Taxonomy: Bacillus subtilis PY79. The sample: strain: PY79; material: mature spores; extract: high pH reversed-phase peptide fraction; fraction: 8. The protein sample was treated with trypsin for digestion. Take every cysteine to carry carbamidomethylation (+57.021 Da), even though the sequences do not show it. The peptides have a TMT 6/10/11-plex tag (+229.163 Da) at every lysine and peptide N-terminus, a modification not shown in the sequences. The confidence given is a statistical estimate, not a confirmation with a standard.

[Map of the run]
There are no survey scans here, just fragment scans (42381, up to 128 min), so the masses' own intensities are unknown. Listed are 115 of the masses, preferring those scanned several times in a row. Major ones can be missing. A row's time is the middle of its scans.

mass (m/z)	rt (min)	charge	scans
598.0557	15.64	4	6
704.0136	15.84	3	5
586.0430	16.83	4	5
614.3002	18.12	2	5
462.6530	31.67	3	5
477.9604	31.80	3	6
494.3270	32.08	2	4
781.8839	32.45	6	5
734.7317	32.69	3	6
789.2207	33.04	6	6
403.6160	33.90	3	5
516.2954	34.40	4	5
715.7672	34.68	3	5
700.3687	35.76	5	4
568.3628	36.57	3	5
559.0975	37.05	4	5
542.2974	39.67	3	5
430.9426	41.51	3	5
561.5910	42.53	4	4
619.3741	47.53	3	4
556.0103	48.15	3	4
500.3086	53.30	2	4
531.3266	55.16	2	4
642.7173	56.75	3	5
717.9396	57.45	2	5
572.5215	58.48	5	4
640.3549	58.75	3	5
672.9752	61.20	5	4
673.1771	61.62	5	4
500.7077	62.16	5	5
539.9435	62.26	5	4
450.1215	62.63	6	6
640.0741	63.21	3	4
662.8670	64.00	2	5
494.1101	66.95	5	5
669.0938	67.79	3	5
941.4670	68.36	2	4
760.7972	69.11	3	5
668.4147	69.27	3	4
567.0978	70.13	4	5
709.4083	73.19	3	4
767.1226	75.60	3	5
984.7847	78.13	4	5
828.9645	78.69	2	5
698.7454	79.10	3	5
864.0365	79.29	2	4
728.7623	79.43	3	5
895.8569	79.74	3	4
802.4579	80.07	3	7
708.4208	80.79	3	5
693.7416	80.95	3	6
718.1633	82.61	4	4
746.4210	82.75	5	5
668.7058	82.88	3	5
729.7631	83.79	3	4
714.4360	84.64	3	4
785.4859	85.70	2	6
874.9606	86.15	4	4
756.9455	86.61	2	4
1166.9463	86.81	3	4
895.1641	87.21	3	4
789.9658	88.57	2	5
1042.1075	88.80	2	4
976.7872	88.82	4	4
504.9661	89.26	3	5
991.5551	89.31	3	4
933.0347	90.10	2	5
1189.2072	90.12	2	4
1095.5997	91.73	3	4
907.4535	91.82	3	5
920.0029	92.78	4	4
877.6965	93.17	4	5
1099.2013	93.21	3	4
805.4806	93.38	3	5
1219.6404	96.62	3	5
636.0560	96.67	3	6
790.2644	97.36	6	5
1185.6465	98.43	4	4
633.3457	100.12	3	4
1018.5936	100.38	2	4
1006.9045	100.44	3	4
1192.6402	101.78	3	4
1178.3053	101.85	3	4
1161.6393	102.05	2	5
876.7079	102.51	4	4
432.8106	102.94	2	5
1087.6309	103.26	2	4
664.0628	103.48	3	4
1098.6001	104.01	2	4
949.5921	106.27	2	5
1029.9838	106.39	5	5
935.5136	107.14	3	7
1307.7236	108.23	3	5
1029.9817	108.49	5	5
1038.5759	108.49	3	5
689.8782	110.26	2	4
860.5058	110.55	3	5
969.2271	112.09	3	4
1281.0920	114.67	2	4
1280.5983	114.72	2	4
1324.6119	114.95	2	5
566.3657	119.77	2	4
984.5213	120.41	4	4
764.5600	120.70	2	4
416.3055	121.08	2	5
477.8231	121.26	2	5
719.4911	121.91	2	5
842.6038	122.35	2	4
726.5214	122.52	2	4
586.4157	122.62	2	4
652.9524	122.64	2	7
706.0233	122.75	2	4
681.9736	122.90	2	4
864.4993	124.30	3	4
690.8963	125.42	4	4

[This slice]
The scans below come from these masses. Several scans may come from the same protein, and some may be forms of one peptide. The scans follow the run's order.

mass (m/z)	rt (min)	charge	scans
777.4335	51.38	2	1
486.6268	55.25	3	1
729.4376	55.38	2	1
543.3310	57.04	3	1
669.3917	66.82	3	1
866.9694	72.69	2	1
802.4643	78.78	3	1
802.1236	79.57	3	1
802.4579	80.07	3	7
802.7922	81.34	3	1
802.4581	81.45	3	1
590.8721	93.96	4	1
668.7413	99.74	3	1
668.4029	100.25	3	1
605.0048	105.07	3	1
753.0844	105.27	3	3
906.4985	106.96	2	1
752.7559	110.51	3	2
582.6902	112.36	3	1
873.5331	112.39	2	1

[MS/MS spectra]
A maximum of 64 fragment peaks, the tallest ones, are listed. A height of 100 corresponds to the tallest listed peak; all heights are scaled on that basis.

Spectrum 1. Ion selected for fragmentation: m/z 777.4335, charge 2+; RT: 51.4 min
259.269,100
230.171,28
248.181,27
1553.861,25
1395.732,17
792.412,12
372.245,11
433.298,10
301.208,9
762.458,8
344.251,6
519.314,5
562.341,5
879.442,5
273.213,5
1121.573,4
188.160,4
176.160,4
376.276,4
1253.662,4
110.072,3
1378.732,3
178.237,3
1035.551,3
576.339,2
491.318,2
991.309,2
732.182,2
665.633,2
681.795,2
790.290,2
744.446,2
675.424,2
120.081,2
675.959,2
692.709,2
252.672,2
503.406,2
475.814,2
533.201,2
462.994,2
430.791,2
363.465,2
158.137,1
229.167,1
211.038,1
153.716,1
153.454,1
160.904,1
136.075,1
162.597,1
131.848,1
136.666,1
Putative peptide: AAFGTDSLEGK
Estimated confidence: confident, 99%
Annotated peaks: Imm-F = 120.081, cleaved tag = 230.171, a1 = 273.213, b1 = 301.208, a2 = 344.251, b2 = 372.245, y1 = 376.276, y2 = 433.298, a3 = 491.318, b3 = 519.314, y3 = 562.341, b4 = 576.339, y4 = 675.424, y5-H2O = 744.446, y5 = 762.458, b6 = 792.412, b7 = 879.442, y8 = 1035.551, b9 = 1121.573, y10 = 1253.662, parent = 1553.861

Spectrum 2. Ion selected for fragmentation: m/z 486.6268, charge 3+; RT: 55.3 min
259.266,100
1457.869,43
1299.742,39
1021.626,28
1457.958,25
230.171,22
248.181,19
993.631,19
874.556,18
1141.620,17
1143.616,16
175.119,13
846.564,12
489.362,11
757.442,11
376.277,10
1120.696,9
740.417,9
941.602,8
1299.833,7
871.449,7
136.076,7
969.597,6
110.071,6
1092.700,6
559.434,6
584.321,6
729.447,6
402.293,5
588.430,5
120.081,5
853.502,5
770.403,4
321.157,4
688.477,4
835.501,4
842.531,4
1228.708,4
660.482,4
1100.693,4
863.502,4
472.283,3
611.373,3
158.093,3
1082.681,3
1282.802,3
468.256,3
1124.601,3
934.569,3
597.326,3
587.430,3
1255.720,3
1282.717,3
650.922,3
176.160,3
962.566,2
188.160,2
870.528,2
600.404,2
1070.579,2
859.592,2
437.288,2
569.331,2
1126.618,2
Putative peptide: KTWFVYR
Estimated confidence: confident, 99%
Annotated peaks: Imm-F = 120.081, Imm-Y = 136.076, y1-NH3 = 158.093, y1 = 175.119, cleaved tag = 230.171, y2-NH3 = 321.157, a1 = 559.434, y4 = 584.321, b1 = 587.430, a2 = 660.482, b2 = 688.477, y5 = 770.403, a3 = 846.564, y6 = 871.449, b3 = 874.556, a4 = 993.631, b4 = 1021.626, a5 = 1092.700, b5 = 1120.696, parent = 1457.869

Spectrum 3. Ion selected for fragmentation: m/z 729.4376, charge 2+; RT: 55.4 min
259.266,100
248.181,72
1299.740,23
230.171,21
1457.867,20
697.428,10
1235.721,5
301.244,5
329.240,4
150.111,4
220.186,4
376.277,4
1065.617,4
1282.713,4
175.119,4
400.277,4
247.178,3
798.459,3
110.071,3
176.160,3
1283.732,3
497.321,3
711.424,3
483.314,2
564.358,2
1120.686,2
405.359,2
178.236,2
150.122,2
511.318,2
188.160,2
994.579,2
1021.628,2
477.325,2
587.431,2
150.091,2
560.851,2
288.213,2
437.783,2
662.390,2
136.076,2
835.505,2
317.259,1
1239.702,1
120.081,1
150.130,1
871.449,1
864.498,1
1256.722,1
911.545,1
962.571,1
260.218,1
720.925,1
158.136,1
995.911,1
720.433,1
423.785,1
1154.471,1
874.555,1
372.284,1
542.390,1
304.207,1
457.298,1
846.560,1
The same neutral mass as scan 2, in a different charge state and at about the same time. Shared peaks include scan 2's b1, b3, b4, b5, y1 and y6.
Putative peptide: KTWFVYR
Estimated confidence: fairly confident, 90%
Annotated peaks: Imm-F = 120.081, Imm-Y = 136.076, y1 = 175.119, cleaved tag = 230.171, b4++ = 511.318, b5++ = 560.851, b1 = 587.431, parent-H2O++ = 720.433, parent-NH3++ = 720.925, a3 = 846.560, y6 = 871.449, b3 = 874.555, b4 = 1021.628, b5 = 1120.686, parent = 1457.867

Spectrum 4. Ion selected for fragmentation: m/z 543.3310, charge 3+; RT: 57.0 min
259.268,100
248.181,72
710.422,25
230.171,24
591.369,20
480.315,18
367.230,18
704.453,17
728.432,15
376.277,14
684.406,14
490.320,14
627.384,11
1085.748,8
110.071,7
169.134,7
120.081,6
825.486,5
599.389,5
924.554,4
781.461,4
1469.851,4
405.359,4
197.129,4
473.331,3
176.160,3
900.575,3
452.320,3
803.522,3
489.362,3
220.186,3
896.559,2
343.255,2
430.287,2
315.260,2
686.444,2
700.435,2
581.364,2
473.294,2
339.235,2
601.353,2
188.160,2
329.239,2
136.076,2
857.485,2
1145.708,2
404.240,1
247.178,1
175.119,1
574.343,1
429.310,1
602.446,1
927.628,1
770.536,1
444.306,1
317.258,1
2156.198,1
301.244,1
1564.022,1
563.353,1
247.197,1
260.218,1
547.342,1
Putative peptide: HIFTPVLTNK
Estimated confidence: fairly confident, 90%
Annotated peaks: Imm-H = 110.071, Imm-F = 120.081, cleaved tag = 230.171, a1 = 339.235, b1 = 367.230, y1 = 376.277, b5-H2O++ = 404.240, a2 = 452.320, y2-NH3 = 473.294, b2 = 480.315, y2 = 490.320, y3-NH3 = 574.343, y3 = 591.369, a3 = 599.389, b3 = 627.384, y4-H2O = 686.444, a4 = 700.435, y4 = 704.453, b4-H2O = 710.422, b4 = 728.432, y5 = 803.522, b5 = 825.486, a6 = 896.559, y6 = 900.575, b6 = 924.554

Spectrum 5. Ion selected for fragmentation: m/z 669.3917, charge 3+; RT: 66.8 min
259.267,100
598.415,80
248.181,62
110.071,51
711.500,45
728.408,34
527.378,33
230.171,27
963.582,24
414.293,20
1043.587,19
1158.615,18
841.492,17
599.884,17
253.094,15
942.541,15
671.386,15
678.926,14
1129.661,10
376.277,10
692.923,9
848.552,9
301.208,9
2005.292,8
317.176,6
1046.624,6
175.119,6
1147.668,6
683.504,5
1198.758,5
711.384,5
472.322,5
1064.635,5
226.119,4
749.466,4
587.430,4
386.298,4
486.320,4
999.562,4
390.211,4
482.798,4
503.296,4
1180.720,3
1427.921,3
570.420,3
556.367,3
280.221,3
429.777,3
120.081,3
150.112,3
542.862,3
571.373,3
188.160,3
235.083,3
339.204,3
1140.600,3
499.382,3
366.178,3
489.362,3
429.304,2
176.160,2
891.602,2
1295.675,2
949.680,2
Putative peptide: AIIAIHDTTLGPALGGTR
Estimated confidence: confident, 99%
Annotated peaks: Imm-H = 110.071, y1 = 175.119, GPA internal = 226.119, cleaved tag = 230.171, HD internal = 253.094, b1 = 301.208, LGPA internal = 339.204, IHD internal = 366.178, a2 = 386.298, y4 = 390.211, b2 = 414.293, a3 = 499.382, y5 = 503.296, b3 = 527.378, a4 = 570.420, b4 = 598.415, y7 = 671.386, a5 = 683.504, y8-NH3 = 711.384, b5 = 711.500, y8 = 728.408, y9 = 841.492, b6 = 848.552, y10 = 942.541, b7 = 963.582, y11 = 1043.587, b8-H2O = 1046.624, b8 = 1064.635, y12-H2O = 1140.600, b9-H2O = 1147.668, y12 = 1158.615, y13 = 1295.675

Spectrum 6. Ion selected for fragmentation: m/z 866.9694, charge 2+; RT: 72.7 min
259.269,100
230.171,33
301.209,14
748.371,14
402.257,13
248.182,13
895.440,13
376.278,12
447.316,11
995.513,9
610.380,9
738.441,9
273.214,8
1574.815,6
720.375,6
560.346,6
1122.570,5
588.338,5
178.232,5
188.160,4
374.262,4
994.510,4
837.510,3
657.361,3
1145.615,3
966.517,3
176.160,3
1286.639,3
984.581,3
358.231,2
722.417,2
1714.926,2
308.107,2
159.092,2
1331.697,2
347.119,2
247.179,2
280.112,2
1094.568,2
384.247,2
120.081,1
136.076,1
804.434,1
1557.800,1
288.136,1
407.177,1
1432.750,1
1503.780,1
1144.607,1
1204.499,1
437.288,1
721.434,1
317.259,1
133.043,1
Putative peptide: ATWCFVQYAK at M+1
Estimated confidence: confident, 99%
Annotated peaks: Imm-F = 120.081, Imm-C(cam) = 133.043, Imm-Y = 136.076, Imm-W = 159.092, cleaved tag = 230.171, a1 = 273.214, b1 = 301.209, a2 = 374.262, y1 = 376.278, b2-H2O = 384.247, b2 = 402.257, CFV internal = 407.177, y2 = 447.316, a3 = 560.346, b3 = 588.338, y3 = 610.380, a4 = 720.375, y4 = 738.441, b4 = 748.371, y5 = 837.510, b5 = 895.440, a6 = 966.517, y6 = 984.581, b6 = 994.510, b6 13C = 995.513, a7 = 1094.568, b7 = 1122.570, y7 = 1144.607, y7 13C = 1145.615

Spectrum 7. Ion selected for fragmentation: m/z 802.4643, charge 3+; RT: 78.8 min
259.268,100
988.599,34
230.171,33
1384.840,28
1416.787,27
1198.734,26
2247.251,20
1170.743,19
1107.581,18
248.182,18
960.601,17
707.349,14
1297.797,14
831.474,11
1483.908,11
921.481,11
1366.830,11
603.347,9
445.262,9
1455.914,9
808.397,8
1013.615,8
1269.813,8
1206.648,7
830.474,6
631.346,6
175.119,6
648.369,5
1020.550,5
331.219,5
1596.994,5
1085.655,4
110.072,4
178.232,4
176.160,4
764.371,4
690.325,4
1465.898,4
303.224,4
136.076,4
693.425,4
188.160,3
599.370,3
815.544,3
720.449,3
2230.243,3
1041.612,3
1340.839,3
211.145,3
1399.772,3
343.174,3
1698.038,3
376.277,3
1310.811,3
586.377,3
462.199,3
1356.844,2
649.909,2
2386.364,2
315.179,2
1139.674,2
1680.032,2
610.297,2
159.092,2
Putative peptide: TNWKPLVSVITPSYNAR at M+1
Estimated confidence: confident, 99%
Annotated peaks: Imm-Y = 136.076, Imm-W = 159.092, y1 = 175.119, PL internal = 211.145, cleaved tag = 230.171, a1 = 303.224, b1 = 331.219, y3-NH3 = 343.174, b2 = 445.262, PSYN internal = 462.199, a3 = 603.347, y5 = 610.297, b3 = 631.346, y6-NH3 = 690.325, y6 = 707.349, y7 = 808.397, y8 = 921.481, a4 = 960.601, b4 = 988.599, y9 = 1020.550, b5 = 1085.655, y10 = 1107.581, a6 = 1170.743, b6 = 1198.734, y11 = 1206.648, a7 = 1269.813, b7 = 1297.797, a8 = 1356.844, b8-H2O = 1366.830, b8 = 1384.840, y13-NH3 = 1399.772, y13 = 1416.787, a9 = 1455.914, b9-H2O = 1465.898, b9 = 1483.908, b10 = 1596.994, b11-H2O = 1680.032, b11 = 1698.038

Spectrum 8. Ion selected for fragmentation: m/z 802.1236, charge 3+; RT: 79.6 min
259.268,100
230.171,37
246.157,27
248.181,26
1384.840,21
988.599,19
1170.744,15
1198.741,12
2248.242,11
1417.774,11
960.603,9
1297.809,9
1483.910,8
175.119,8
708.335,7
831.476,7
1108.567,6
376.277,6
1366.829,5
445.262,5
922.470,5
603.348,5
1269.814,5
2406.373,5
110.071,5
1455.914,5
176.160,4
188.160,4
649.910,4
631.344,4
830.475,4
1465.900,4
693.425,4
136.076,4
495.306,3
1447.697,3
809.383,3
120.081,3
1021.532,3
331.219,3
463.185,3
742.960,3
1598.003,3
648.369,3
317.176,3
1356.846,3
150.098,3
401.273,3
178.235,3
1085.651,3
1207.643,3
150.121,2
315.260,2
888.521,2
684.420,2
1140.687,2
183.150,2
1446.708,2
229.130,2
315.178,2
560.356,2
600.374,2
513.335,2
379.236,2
Putative peptide: TNWKPLVSVITPSYNAR
Estimated confidence: fairly confident, 90%
Annotated peaks: Imm-Y = 136.076, y1 = 175.119, y2-NH3 = 229.130, cleaved tag = 230.171, y2 = 246.157, b1 = 331.219, b2 = 445.262, a3 = 603.348, b3 = 631.344, a4 = 960.603, b4 = 988.599, b5 = 1085.651, a6 = 1170.744, b6 = 1198.741, a7 = 1269.814, b7 = 1297.809, a8 = 1356.846, b8-H2O = 1366.829, b8 = 1384.840, a9 = 1455.914, b9-H2O = 1465.900, b9 = 1483.910

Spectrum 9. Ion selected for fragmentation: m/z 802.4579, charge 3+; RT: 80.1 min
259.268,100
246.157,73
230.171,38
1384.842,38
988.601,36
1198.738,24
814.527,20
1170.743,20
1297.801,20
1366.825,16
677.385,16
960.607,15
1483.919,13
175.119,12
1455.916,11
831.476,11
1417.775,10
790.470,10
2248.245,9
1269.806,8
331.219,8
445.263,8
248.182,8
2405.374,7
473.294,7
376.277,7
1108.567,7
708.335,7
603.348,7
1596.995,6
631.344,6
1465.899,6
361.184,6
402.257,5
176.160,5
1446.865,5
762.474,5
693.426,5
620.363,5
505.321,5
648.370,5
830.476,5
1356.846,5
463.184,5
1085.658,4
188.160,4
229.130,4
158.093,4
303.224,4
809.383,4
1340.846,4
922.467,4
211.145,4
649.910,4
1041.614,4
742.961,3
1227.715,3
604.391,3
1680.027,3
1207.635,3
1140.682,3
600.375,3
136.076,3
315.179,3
Relative to scan 8, the neutral mass is about 1.00 Da heavier. Shared peaks include that scan's b4, b5, b6, b7, b8, b9, y1 and y2.
Putative peptide: TNWKPLVSVITPSYN[+0.9840]AR
Estimated confidence: confident, 99%
Annotated peaks: Imm-Y = 136.076, y1-NH3 = 158.093, y1 = 175.119, PL internal = 211.145, y2-NH3 = 229.130, cleaved tag = 230.171, y2 = 246.157, a1 = 303.224, b1 = 331.219, y3 = 361.184, b2 = 445.263, PSYN[+0.9840] internal = 463.184, a3 = 603.348, b3 = 631.344, y6 = 708.335, y7 = 809.383, y8 = 922.467, a4 = 960.607, b4 = 988.601, b5 = 1085.658, y10 = 1108.567, a6 = 1170.743, b6 = 1198.738, y11 = 1207.635, a7 = 1269.806, b7 = 1297.801, a8 = 1356.846, b8-H2O = 1366.825, b8 = 1384.842, y13 = 1417.775, a9 = 1455.916, b9-H2O = 1465.899, b9 = 1483.919, b10 = 1596.995, b11-H2O = 1680.027, parent = 2405.374

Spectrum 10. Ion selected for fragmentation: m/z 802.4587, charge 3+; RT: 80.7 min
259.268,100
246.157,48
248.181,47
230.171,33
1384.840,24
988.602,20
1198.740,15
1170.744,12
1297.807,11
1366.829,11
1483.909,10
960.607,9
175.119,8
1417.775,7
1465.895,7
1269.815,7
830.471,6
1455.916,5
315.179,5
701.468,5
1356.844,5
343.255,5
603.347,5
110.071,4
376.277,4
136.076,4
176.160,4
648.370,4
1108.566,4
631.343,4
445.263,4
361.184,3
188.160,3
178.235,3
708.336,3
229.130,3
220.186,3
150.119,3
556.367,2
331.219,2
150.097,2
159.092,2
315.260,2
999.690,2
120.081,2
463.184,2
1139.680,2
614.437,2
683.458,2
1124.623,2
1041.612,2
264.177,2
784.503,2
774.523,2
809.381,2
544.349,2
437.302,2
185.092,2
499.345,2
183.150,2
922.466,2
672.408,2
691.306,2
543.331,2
The same precursor as scan 9. Recurring here: scan 9's y1, y2, y3, y6, y7, y8, y10 and y13.
Putative peptide: TNWKPLVSVITPSYN[+0.9840]AR
Estimated confidence: confident, 99%
Annotated peaks: Imm-Y = 136.076, Imm-W = 159.092, y1 = 175.119, y2-NH3 = 229.130, cleaved tag = 230.171, y2 = 246.157, b1 = 331.219, y3 = 361.184, b2 = 445.263, PSYN[+0.9840] internal = 463.184, b5++ = 543.331, a3 = 603.347, b3 = 631.343, y6-NH3 = 691.306, y6 = 708.336, y7 = 809.381, y8 = 922.466, a4 = 960.607, b4 = 988.602, y10 = 1108.566, a6 = 1170.744, b6 = 1198.740, a7 = 1269.815, b7 = 1297.807, a8 = 1356.844, b8-H2O = 1366.829, b8 = 1384.840, y13 = 1417.775, a9 = 1455.916, b9-H2O = 1465.895, b9 = 1483.909

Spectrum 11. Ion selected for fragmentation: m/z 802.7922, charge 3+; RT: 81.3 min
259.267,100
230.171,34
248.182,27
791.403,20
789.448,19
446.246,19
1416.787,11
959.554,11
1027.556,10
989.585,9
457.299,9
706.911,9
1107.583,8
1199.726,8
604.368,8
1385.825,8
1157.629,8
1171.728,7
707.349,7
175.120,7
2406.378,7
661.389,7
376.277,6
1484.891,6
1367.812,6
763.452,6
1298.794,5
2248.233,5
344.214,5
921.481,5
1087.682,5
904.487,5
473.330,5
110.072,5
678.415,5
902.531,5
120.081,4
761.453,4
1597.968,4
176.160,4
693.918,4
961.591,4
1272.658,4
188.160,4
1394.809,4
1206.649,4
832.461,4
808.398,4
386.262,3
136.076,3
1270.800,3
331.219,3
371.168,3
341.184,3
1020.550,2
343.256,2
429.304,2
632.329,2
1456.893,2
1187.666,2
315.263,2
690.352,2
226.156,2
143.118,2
Putative peptide: TN[+0.9840]WKPLVSVITPSYNAR at M+1
Estimated confidence: fairly confident, 90%
Annotated peaks: Imm-Y = 136.076, y1 = 175.120, cleaved tag = 230.171, b1 = 331.219, b2 = 446.246, b3 = 632.329, y6 = 707.349, y7 = 808.398, y8 = 921.481, a4 = 961.591, b4 = 989.585, y9 = 1020.550, y10 = 1107.583, a6 = 1171.728, b6 = 1199.726, y11 = 1206.649, a7 = 1270.800, b7 = 1298.794, b8-H2O = 1367.812, b8 = 1385.825, y13 = 1416.787, a9 = 1456.893, b9 = 1484.891, b10 = 1597.968

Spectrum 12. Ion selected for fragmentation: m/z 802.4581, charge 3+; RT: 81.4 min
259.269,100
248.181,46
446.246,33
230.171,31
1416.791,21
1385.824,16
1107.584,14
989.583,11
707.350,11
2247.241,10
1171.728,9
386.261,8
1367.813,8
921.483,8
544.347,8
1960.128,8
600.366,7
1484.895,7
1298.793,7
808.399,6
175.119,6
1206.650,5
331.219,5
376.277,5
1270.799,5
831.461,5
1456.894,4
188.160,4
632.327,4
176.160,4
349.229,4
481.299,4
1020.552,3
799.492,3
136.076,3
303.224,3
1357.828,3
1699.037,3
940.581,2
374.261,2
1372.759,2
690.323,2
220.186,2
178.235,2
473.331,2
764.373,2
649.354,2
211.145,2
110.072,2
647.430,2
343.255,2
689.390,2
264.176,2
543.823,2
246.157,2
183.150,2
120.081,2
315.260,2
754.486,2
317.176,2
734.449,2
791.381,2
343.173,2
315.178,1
The same precursor as scan 9. A modification may sit on another residue here, which would move the fragments between the two sites. Recurring here: scan 9's b1, y1 and y2.
Putative peptide: TN[+0.9840]WKPLVSVITPSYNAR
Estimated confidence: confident, 99%
Annotated peaks: Imm-Y = 136.076, y1 = 175.119, PL-CO internal = 183.150, PL internal = 211.145, cleaved tag = 230.171, y2 = 246.157, a1 = 303.224, b1 = 331.219, y3-NH3 = 343.173, b2 = 446.246, b5++ = 543.823, WK internal = 544.347, b6++ = 600.366, b3 = 632.327, y6-NH3 = 690.323, y6 = 707.350, WKPL internal = 754.486, b10++ = 799.492, y7 = 808.399, y8 = 921.483, b4 = 989.583, y9 = 1020.552, y10 = 1107.584, y11 = 1206.650, a7 = 1270.799, b7 = 1298.793, a8 = 1357.828, b8-H2O = 1367.813, b8 = 1385.824, y13 = 1416.791, a9 = 1456.894, b9 = 1484.895, b11 = 1699.037, y15 = 1960.128

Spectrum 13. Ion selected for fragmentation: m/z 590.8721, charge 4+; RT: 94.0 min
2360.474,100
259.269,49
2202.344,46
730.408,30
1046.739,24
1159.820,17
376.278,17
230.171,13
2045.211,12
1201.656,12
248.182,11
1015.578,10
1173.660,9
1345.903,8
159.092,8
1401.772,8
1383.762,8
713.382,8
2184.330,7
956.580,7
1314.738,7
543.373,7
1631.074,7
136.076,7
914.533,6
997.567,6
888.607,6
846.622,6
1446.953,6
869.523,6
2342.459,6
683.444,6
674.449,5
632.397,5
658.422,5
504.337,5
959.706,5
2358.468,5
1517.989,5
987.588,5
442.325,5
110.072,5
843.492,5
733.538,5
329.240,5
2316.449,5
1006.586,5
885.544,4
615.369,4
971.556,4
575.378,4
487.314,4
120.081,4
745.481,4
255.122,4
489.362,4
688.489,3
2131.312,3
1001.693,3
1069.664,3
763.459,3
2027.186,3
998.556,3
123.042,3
Putative peptide: TRQDLATWLSLLKK
Estimated confidence: confident, 99%
Annotated peaks: Imm-W = 159.092, cleaved tag = 230.171, y1 = 376.278, b4-NH3 = 713.382, b4 = 730.408, y2 = 733.538, b5 = 843.492, y3 = 846.622, b6 = 914.533, y4 = 959.706, a7 = 987.588, b7-H2O = 997.567, b7-NH3 = 998.556, b7 = 1015.578, y5 = 1046.739, y6 = 1159.820, a8 = 1173.660, b8 = 1201.656, b9 = 1314.738, y7 = 1345.903, b10-H2O = 1383.762, b10 = 1401.772, y8 = 1446.953, y9 = 1517.989, y10 = 1631.074, parent = 2360.474

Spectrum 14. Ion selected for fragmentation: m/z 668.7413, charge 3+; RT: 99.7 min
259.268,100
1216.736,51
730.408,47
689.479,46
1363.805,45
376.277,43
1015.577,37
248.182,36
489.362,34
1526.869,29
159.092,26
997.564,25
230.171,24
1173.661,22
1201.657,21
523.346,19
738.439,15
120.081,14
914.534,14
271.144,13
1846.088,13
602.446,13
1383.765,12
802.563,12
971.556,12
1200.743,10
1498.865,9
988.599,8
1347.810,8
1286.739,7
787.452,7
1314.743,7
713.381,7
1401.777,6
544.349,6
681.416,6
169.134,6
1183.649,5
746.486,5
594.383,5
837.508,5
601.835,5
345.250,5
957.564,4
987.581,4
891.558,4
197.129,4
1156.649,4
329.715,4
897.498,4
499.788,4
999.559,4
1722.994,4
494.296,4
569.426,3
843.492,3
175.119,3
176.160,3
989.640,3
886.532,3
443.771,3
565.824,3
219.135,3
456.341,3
Putative peptide: TRQDLATWLSLLK at M+1
Estimated confidence: confident, 99%
Annotated peaks: Imm-W = 159.092, cleaved tag = 230.171, y1 = 376.277, y2 = 489.362, y3 = 602.446, y4 = 689.479, b4-NH3 = 713.381, b4 = 730.408, y5 = 802.563, b5 = 843.492, a6 = 886.532, b6-NH3 = 897.498, b6 = 914.534, a7 = 987.581, b7-H2O = 997.564, b7 = 1015.577, a8 = 1173.661, b8-H2O = 1183.649, b8 = 1201.657, a9 = 1286.739, b9 = 1314.743, b10-H2O = 1383.765, b10 = 1401.777

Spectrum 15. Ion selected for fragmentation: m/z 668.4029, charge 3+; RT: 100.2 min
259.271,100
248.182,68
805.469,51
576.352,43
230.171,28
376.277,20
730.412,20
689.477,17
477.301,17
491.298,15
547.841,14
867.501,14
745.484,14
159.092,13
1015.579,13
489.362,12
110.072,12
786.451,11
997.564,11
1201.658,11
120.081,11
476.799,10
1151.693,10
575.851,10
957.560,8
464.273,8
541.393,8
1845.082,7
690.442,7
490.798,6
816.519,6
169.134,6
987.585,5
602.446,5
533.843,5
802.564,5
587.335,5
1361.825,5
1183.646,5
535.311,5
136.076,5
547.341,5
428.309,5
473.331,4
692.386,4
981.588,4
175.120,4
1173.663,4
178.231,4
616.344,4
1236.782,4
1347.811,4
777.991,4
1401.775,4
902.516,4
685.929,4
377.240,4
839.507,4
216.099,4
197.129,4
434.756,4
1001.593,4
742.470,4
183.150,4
Relative to scan 13, the neutral mass is about 357.27 Da lighter. Shared peaks include that scan's b4, b7, b8, b10 and y1. Moved by the same mass: that scan's y3 to 489.362 (y2 here), y4 to 602.446 (y3 here), y5 to 689.477 (y4 here), y6 to 802.564 (y5 here).
Putative peptide: TRQDLATWLSLLK
Estimated confidence: fairly confident, 90%
Annotated peaks: Imm-W = 159.092, cleaved tag = 230.171, y1 = 376.277, y2 = 489.362, y3 = 602.446, y4 = 689.477, b10-H2O++ = 692.386, b4 = 730.412, y5 = 802.564, b12-H2O++ = 805.469, a7 = 987.585, b7-H2O = 997.564, b7 = 1015.579, a8 = 1173.663, b8-H2O = 1183.646, b8 = 1201.658, b10 = 1401.775
Another precursor seems to contribute: VVIFGAGTAGIGIAEQLR [z=3] - y1 = 175.120, b2 = 428.309, b3 = 541.393, y5 = 616.344, b5 = 745.484, y7 = 786.451, b6 = 816.519

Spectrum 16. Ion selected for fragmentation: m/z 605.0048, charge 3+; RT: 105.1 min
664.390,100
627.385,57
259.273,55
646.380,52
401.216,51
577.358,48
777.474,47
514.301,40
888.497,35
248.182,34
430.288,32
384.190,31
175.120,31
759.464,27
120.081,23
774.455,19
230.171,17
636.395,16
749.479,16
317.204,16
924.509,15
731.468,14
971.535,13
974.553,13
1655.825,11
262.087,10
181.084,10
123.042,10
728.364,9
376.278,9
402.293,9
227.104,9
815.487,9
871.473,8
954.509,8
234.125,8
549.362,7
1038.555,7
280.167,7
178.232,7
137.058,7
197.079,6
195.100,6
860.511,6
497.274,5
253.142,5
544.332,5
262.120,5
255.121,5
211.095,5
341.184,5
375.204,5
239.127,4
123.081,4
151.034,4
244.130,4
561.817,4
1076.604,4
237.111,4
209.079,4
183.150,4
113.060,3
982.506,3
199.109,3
Putative peptide: SIFSIM[+15.9949]NFLLPER at M+1
Estimated confidence: confident, 99%
Annotated peaks: Imm-F = 120.081, y1 = 175.120, PE-CO internal = 199.109, PE internal = 227.104, cleaved tag = 230.171, NF-CO internal = 234.125, M[+15.9949]N internal = 262.087, NF internal = 262.120, b1 = 317.204, NFL internal = 375.204, y3-NH3 = 384.190, y3 = 401.216, a2 = 402.293, b2 = 430.288, y4-NH3 = 497.274, y4 = 514.301, a3 = 549.362, b3 = 577.358, y5 = 627.385, a4 = 636.395, b4-H2O = 646.380, b4 = 664.390, a5 = 749.479, b5-H2O = 759.464, y6 = 774.455, b5 = 777.474, b6-CH4SO = 860.511, y7-NH3 = 871.473, y7 = 888.497, b6 = 924.509, y8-CH4SO = 971.535, b7-CH4SO = 974.553, b7 = 1038.555

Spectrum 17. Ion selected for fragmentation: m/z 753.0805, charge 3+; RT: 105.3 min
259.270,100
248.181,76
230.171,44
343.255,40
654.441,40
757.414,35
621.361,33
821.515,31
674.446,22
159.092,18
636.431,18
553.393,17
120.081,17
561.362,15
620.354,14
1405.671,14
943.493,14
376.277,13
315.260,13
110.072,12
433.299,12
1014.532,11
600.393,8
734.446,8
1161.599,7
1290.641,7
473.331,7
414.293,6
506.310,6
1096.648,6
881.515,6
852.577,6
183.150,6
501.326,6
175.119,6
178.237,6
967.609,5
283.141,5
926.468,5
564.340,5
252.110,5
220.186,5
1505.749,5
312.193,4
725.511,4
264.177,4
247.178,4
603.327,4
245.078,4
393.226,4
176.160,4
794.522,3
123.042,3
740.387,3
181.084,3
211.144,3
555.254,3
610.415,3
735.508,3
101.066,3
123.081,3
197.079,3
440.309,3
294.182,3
Putative peptide: LPITVVN[+0.9840]EFAWHNLFAR
Estimated confidence: confident, 99%
Annotated peaks: Imm-H = 110.072, Imm-F = 120.081, Imm-W = 159.092, y1 = 175.119, PI-CO internal = 183.150, PI internal = 211.144, cleaved tag = 230.171, N[+0.9840]E internal = 245.078, HN internal = 252.110, PIT-H2O internal = 294.182, PIT internal = 312.193, a1 = 315.260, b1 = 343.255, y3 = 393.226, b2 = 440.309, y4 = 506.310, b3 = 553.393, y5-NH3 = 603.327, y5 = 620.354, b4-H2O = 636.431, b4 = 654.441, y6-NH3 = 740.387, y6 = 757.414, b6 = 852.577, y7-NH3 = 926.468, y7 = 943.493, b7 = 967.609, y8 = 1014.532, b8 = 1096.648, y9 = 1161.599, y10 = 1290.641, y11 = 1405.671

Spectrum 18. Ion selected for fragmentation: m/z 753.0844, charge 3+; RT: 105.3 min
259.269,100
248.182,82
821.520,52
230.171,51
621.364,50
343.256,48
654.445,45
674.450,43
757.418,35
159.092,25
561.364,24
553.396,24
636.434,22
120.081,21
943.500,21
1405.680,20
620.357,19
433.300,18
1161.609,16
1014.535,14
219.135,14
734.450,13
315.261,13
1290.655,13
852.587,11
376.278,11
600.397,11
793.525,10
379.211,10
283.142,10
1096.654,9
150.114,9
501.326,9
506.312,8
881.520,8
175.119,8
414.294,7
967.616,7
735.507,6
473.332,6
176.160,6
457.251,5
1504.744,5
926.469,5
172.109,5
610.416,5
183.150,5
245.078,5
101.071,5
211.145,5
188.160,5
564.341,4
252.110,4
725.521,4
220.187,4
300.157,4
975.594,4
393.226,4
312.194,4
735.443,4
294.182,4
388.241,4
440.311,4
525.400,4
The same precursor as scan 17 and at about the same time. Recurring here: that scan's y4, y5, y6, y7, y8, y9, y10 and y11.
Putative peptide: LPITVVN[+0.9840]EFAWHNLFAR
Estimated confidence: confident, 99%
Annotated peaks: Imm-F = 120.081, Imm-W = 159.092, y1 = 175.119, PI-CO internal = 183.150, PI internal = 211.145, cleaved tag = 230.171, N[+0.9840]E internal = 245.078, HN internal = 252.110, PIT-H2O internal = 294.182, PIT internal = 312.194, a1 = 315.261, b1 = 343.256, y6++ = 379.211, y3 = 393.226, b2 = 440.311, y4 = 506.312, a3 = 525.400, b3 = 553.396, y5 = 620.357, b4-H2O = 636.434, b4 = 654.445, b5-H2O = 735.507, y6 = 757.418, b6 = 852.587, y7-NH3 = 926.469, y7 = 943.500, b7 = 967.616, y8 = 1014.535, b8 = 1096.654, y9 = 1161.609, y10 = 1290.655, y11 = 1405.680, y12 = 1504.744

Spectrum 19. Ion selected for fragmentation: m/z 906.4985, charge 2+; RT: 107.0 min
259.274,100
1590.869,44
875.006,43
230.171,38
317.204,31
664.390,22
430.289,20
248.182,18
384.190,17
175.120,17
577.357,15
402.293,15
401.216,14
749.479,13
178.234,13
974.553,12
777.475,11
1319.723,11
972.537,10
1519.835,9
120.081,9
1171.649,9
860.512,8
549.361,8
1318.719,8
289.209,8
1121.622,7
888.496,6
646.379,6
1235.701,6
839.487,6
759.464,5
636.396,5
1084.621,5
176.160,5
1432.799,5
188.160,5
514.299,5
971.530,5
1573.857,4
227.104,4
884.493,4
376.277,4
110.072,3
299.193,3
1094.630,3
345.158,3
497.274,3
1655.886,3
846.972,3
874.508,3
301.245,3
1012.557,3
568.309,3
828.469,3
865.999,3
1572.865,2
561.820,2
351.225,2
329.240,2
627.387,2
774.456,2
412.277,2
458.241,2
Putative peptide: SIFSIM[+15.9949]NFLLPER
Estimated confidence: confident, 99%
Annotated peaks: Imm-F = 120.081, y1 = 175.120, cleaved tag = 230.171, a1 = 289.209, b1 = 317.204, y3-NH3 = 384.190, y3 = 401.216, a2 = 402.293, b2-H2O = 412.277, b2 = 430.289, y4-NH3 = 497.274, y4 = 514.299, a3 = 549.361, b3 = 577.357, y5 = 627.387, a4 = 636.396, b4-H2O = 646.379, b4 = 664.390, a5 = 749.479, b5-H2O = 759.464, y6 = 774.456, b5 = 777.475, b6-CH4SO = 860.512, parent-CH4SO++ = 874.508, y7 = 888.496, y8-CH4SO = 971.530, b7-CH4SO = 974.553, y9-CH4SO = 1084.621, b8-CH4SO = 1121.622, y10-CH4SO = 1171.649, y11-CH4SO = 1318.719, y11-CH4SO 13C = 1319.723

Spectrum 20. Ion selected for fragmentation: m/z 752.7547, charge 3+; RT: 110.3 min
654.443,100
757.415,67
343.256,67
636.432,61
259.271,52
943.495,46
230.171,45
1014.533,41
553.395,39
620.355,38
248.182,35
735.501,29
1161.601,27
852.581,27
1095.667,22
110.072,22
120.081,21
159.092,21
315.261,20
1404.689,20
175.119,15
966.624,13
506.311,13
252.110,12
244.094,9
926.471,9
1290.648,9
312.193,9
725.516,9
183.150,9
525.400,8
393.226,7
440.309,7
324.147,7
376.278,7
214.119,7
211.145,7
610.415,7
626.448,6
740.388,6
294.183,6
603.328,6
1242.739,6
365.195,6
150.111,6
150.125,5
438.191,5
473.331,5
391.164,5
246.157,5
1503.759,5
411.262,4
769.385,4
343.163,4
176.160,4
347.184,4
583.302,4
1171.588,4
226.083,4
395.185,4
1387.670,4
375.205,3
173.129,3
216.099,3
Against scan 17, this peptide measures about 0.98 Da lighter. Shared peaks include scan 17's y3, y4, y5, y6, y7, y8, y9 and y10. Moved by the same mass: scan 17's b7 to 966.624, b8 to 1095.667, y11 to 1404.689.
Putative peptide: LPITVVNEFAWHNLFAR
Estimated confidence: confident, 99%
Annotated peaks: Imm-H = 110.072, Imm-F = 120.081, Imm-W = 159.092, y1 = 175.119, PI-CO internal = 183.150, PI internal = 211.145, VN internal = 214.119, NE-CO internal = 216.099, NE-H2O internal = 226.083, cleaved tag = 230.171, NE internal = 244.094, y2 = 246.157, HN internal = 252.110, PIT-H2O internal = 294.183, PIT internal = 312.193, a1 = 315.261, WH internal = 324.147, VNE internal = 343.163, b1 = 343.256, HNL internal = 365.195, NLF internal = 375.205, NEF internal = 391.164, y3 = 393.226, AWH internal = 395.185, PITV internal = 411.262, WHN internal = 438.191, b2 = 440.309, y4 = 506.311, a3 = 525.400, b3 = 553.395, y5-NH3 = 603.328, y5 = 620.355, a4 = 626.448, b4-H2O = 636.432, b4 = 654.443, b5-H2O = 735.501, y6-NH3 = 740.388, y6 = 757.415, b6 = 852.581, y7-NH3 = 926.471, y7 = 943.495, b7 = 966.624, y8 = 1014.533, b8 = 1095.667, y9 = 1161.601, b9 = 1242.739, y10 = 1290.648, y11-NH3 = 1387.670, y11 = 1404.689, y12 = 1503.759

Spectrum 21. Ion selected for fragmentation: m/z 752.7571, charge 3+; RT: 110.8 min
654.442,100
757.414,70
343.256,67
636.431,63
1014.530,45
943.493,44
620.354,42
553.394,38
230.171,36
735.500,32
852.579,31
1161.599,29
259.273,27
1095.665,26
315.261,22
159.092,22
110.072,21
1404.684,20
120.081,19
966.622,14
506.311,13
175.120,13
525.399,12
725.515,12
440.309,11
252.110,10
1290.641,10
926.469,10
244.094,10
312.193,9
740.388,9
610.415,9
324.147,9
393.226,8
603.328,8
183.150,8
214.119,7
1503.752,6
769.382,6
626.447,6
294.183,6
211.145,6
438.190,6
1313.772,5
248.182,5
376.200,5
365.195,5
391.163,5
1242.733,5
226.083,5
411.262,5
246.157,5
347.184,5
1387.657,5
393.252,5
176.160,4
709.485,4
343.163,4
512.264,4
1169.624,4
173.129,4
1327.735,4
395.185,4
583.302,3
The same precursor as scan 20. The peaks in common include that scan's y5, y6, y7, y8, y9, y10, y11 and y12.
Putative peptide: LPITVVNEFAWHNLFAR
Estimated confidence: confident, 99%
Annotated peaks: Imm-H = 110.072, Imm-F = 120.081, Imm-W = 159.092, y1 = 175.120, PI-CO internal = 183.150, PI internal = 211.145, VN internal = 214.119, NE-H2O internal = 226.083, cleaved tag = 230.171, NE internal = 244.094, y2 = 246.157, HN internal = 252.110, PIT-H2O internal = 294.183, PIT internal = 312.193, a1 = 315.261, WH internal = 324.147, VNE internal = 343.163, b1 = 343.256, HNL internal = 365.195, y3-NH3 = 376.200, NEF internal = 391.163, y3 = 393.226, AWH internal = 395.185, PITV internal = 411.262, WHN internal = 438.190, b2 = 440.309, y4 = 506.311, HNLF internal = 512.264, a3 = 525.399, b3 = 553.394, y5-NH3 = 603.328, y5 = 620.354, a4 = 626.447, b4-H2O = 636.431, b4 = 654.442, b5-H2O = 735.500, y6-NH3 = 740.388, y6 = 757.414, b6 = 852.579, y7-NH3 = 926.469, y7 = 943.493, b7 = 966.622, y8 = 1014.530, b8 = 1095.665, y9 = 1161.599, b9 = 1242.733, y10 = 1290.641, b10 = 1313.772, y11-NH3 = 1387.657, y11 = 1404.684, y12 = 1503.752

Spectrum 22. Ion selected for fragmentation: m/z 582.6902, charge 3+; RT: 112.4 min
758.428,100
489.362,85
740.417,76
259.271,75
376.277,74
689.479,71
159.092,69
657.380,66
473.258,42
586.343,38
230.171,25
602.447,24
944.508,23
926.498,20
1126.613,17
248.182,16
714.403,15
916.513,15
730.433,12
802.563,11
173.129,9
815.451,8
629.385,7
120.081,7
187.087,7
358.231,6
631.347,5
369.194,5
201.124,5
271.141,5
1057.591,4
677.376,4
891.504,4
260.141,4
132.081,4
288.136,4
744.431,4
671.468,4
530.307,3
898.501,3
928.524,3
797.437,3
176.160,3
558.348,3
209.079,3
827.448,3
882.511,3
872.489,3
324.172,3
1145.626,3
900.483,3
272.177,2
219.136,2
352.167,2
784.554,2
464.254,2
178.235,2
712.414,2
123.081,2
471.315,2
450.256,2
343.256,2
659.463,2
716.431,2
Against scan 15, this peptide measures about 257.14 Da lighter. Shared peaks include scan 15's y1, y2, y3, y4 and y5. Moved by the same mass: that scan's b7 to 758.428 (b5 here), b8 to 944.508 (b6 here).
Putative peptide: QDLATWLSLLK
Estimated confidence: confident, 99%
Annotated peaks: Imm-W = 159.092, LS-CO internal = 173.129, LS internal = 201.124, cleaved tag = 230.171, TW-CO internal = 260.141, TW internal = 288.136, b1 = 358.231, y1 = 376.277, b2 = 473.258, y2 = 489.362, a3 = 558.348, b3 = 586.343, y3 = 602.447, a4 = 629.385, b4 = 657.380, y4-H2O = 671.468, y4 = 689.479, a5 = 730.433, b5-H2O = 740.417, b5 = 758.428, y5-H2O = 784.554, y5 = 802.563, a6 = 916.513, b6-H2O = 926.498, b6 = 944.508, b7 = 1057.591, b8-H2O = 1126.613

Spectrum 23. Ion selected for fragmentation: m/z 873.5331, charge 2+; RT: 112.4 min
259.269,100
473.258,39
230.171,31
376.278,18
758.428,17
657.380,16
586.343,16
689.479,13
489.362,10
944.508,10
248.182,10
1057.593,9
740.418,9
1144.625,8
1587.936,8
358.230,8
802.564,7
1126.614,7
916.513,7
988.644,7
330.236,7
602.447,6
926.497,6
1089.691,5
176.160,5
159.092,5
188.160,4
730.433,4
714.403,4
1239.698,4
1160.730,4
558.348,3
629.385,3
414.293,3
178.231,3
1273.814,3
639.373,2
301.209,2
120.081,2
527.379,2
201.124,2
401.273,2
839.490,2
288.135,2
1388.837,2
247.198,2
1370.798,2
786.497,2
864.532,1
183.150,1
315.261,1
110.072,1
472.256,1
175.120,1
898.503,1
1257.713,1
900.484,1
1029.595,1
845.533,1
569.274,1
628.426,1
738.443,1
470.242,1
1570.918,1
Same neutral mass as scan 22, in a different charge state and at about the same time. Recurring here: that scan's b5, b6, b7, y1, y2, y3, y4 and y5.
Putative peptide: QDLATWLSLLK
Estimated confidence: confident, 99%
Annotated peaks: Imm-W = 159.092, LS internal = 201.124, cleaved tag = 230.171, TW internal = 288.135, a1 = 330.236, b1 = 358.230, y1 = 376.278, LATW internal = 472.256, b2 = 473.258, y2 = 489.362, a3 = 558.348, b3 = 586.343, y3 = 602.447, a4 = 629.385, b4-H2O = 639.373, b4 = 657.380, y4 = 689.479, a5 = 730.433, b5-H2O = 740.418, b5 = 758.428, y5 = 802.564, parent-H2O++ = 864.532, a6 = 916.513, b6-H2O = 926.497, b6 = 944.508, y6 = 988.644, a7 = 1029.595, b7 = 1057.593, y7 = 1089.691, b8-H2O = 1126.614, b8 = 1144.625, y8 = 1160.730, b9-H2O = 1239.698, b9 = 1257.713, y9 = 1273.814, b10 = 1370.798, y10 = 1388.837

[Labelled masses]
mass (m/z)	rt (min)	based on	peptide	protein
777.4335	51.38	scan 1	AAFGTDSLEGK	yqiT
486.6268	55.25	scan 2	KTWFVYR	tuaG
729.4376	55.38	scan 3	KTWFVYR	tuaG
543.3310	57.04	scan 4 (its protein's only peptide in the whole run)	HIFTPVLTNK	bmrR (rests on one peptide)
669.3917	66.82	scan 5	AIIAIHDTTLGPALGGTR	yqiT
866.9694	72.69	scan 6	ATWCFVQYAK at M+1	tuaG
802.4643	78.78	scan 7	TNWKPLVSVITPSYNAR at M+1	tuaG
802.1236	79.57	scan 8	TNWKPLVSVITPSYNAR	tuaG
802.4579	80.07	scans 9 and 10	TNWKPLVSVITPSYN[+0.9840]AR	tuaG
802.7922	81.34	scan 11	TN[+0.9840]WKPLVSVITPSYNAR at M+1	tuaG
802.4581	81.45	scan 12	TN[+0.9840]WKPLVSVITPSYNAR	tuaG
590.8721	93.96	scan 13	TRQDLATWLSLLKK	tuaG
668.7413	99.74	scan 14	TRQDLATWLSLLK at M+1	tuaG
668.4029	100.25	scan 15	TRQDLATWLSLLK	tuaG
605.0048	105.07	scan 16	SIFSIM[+15.9949]NFLLPER at M+1	pckA
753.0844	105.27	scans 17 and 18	LPITVVN[+0.9840]EFAWHNLFAR	pckA
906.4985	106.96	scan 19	SIFSIM[+15.9949]NFLLPER	pckA
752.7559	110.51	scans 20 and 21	LPITVVNEFAWHNLFAR	pckA
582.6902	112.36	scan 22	QDLATWLSLLK	tuaG
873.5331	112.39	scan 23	QDLATWLSLLK	tuaG

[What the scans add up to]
- Scans 1 and 5: 2 peptides of Leucine dehydrogenase (yqiT, P54531). These scans cover residues 27-44 and 164-174 of its 364 residues.
- Scans 2, 3, 6, 7, 8, 9, 10, 11, 12, 13, 14, 15, 22 and 23: 6 peptides of Putative teichuronic acid biosynthesis glycosyltransferase TuaG (tuaG, O32268). These scans cover residues 2-18, 176-189, 220-226 and 236-245 of its 252 residues.
- Scans 16, 17, 18, 19, 20 and 21: 2 peptides of Phosphoenolpyruvate carboxykinase (ATP) (pckA, P54418). These scans cover residues 119-135 and 199-211 of its 527 residues.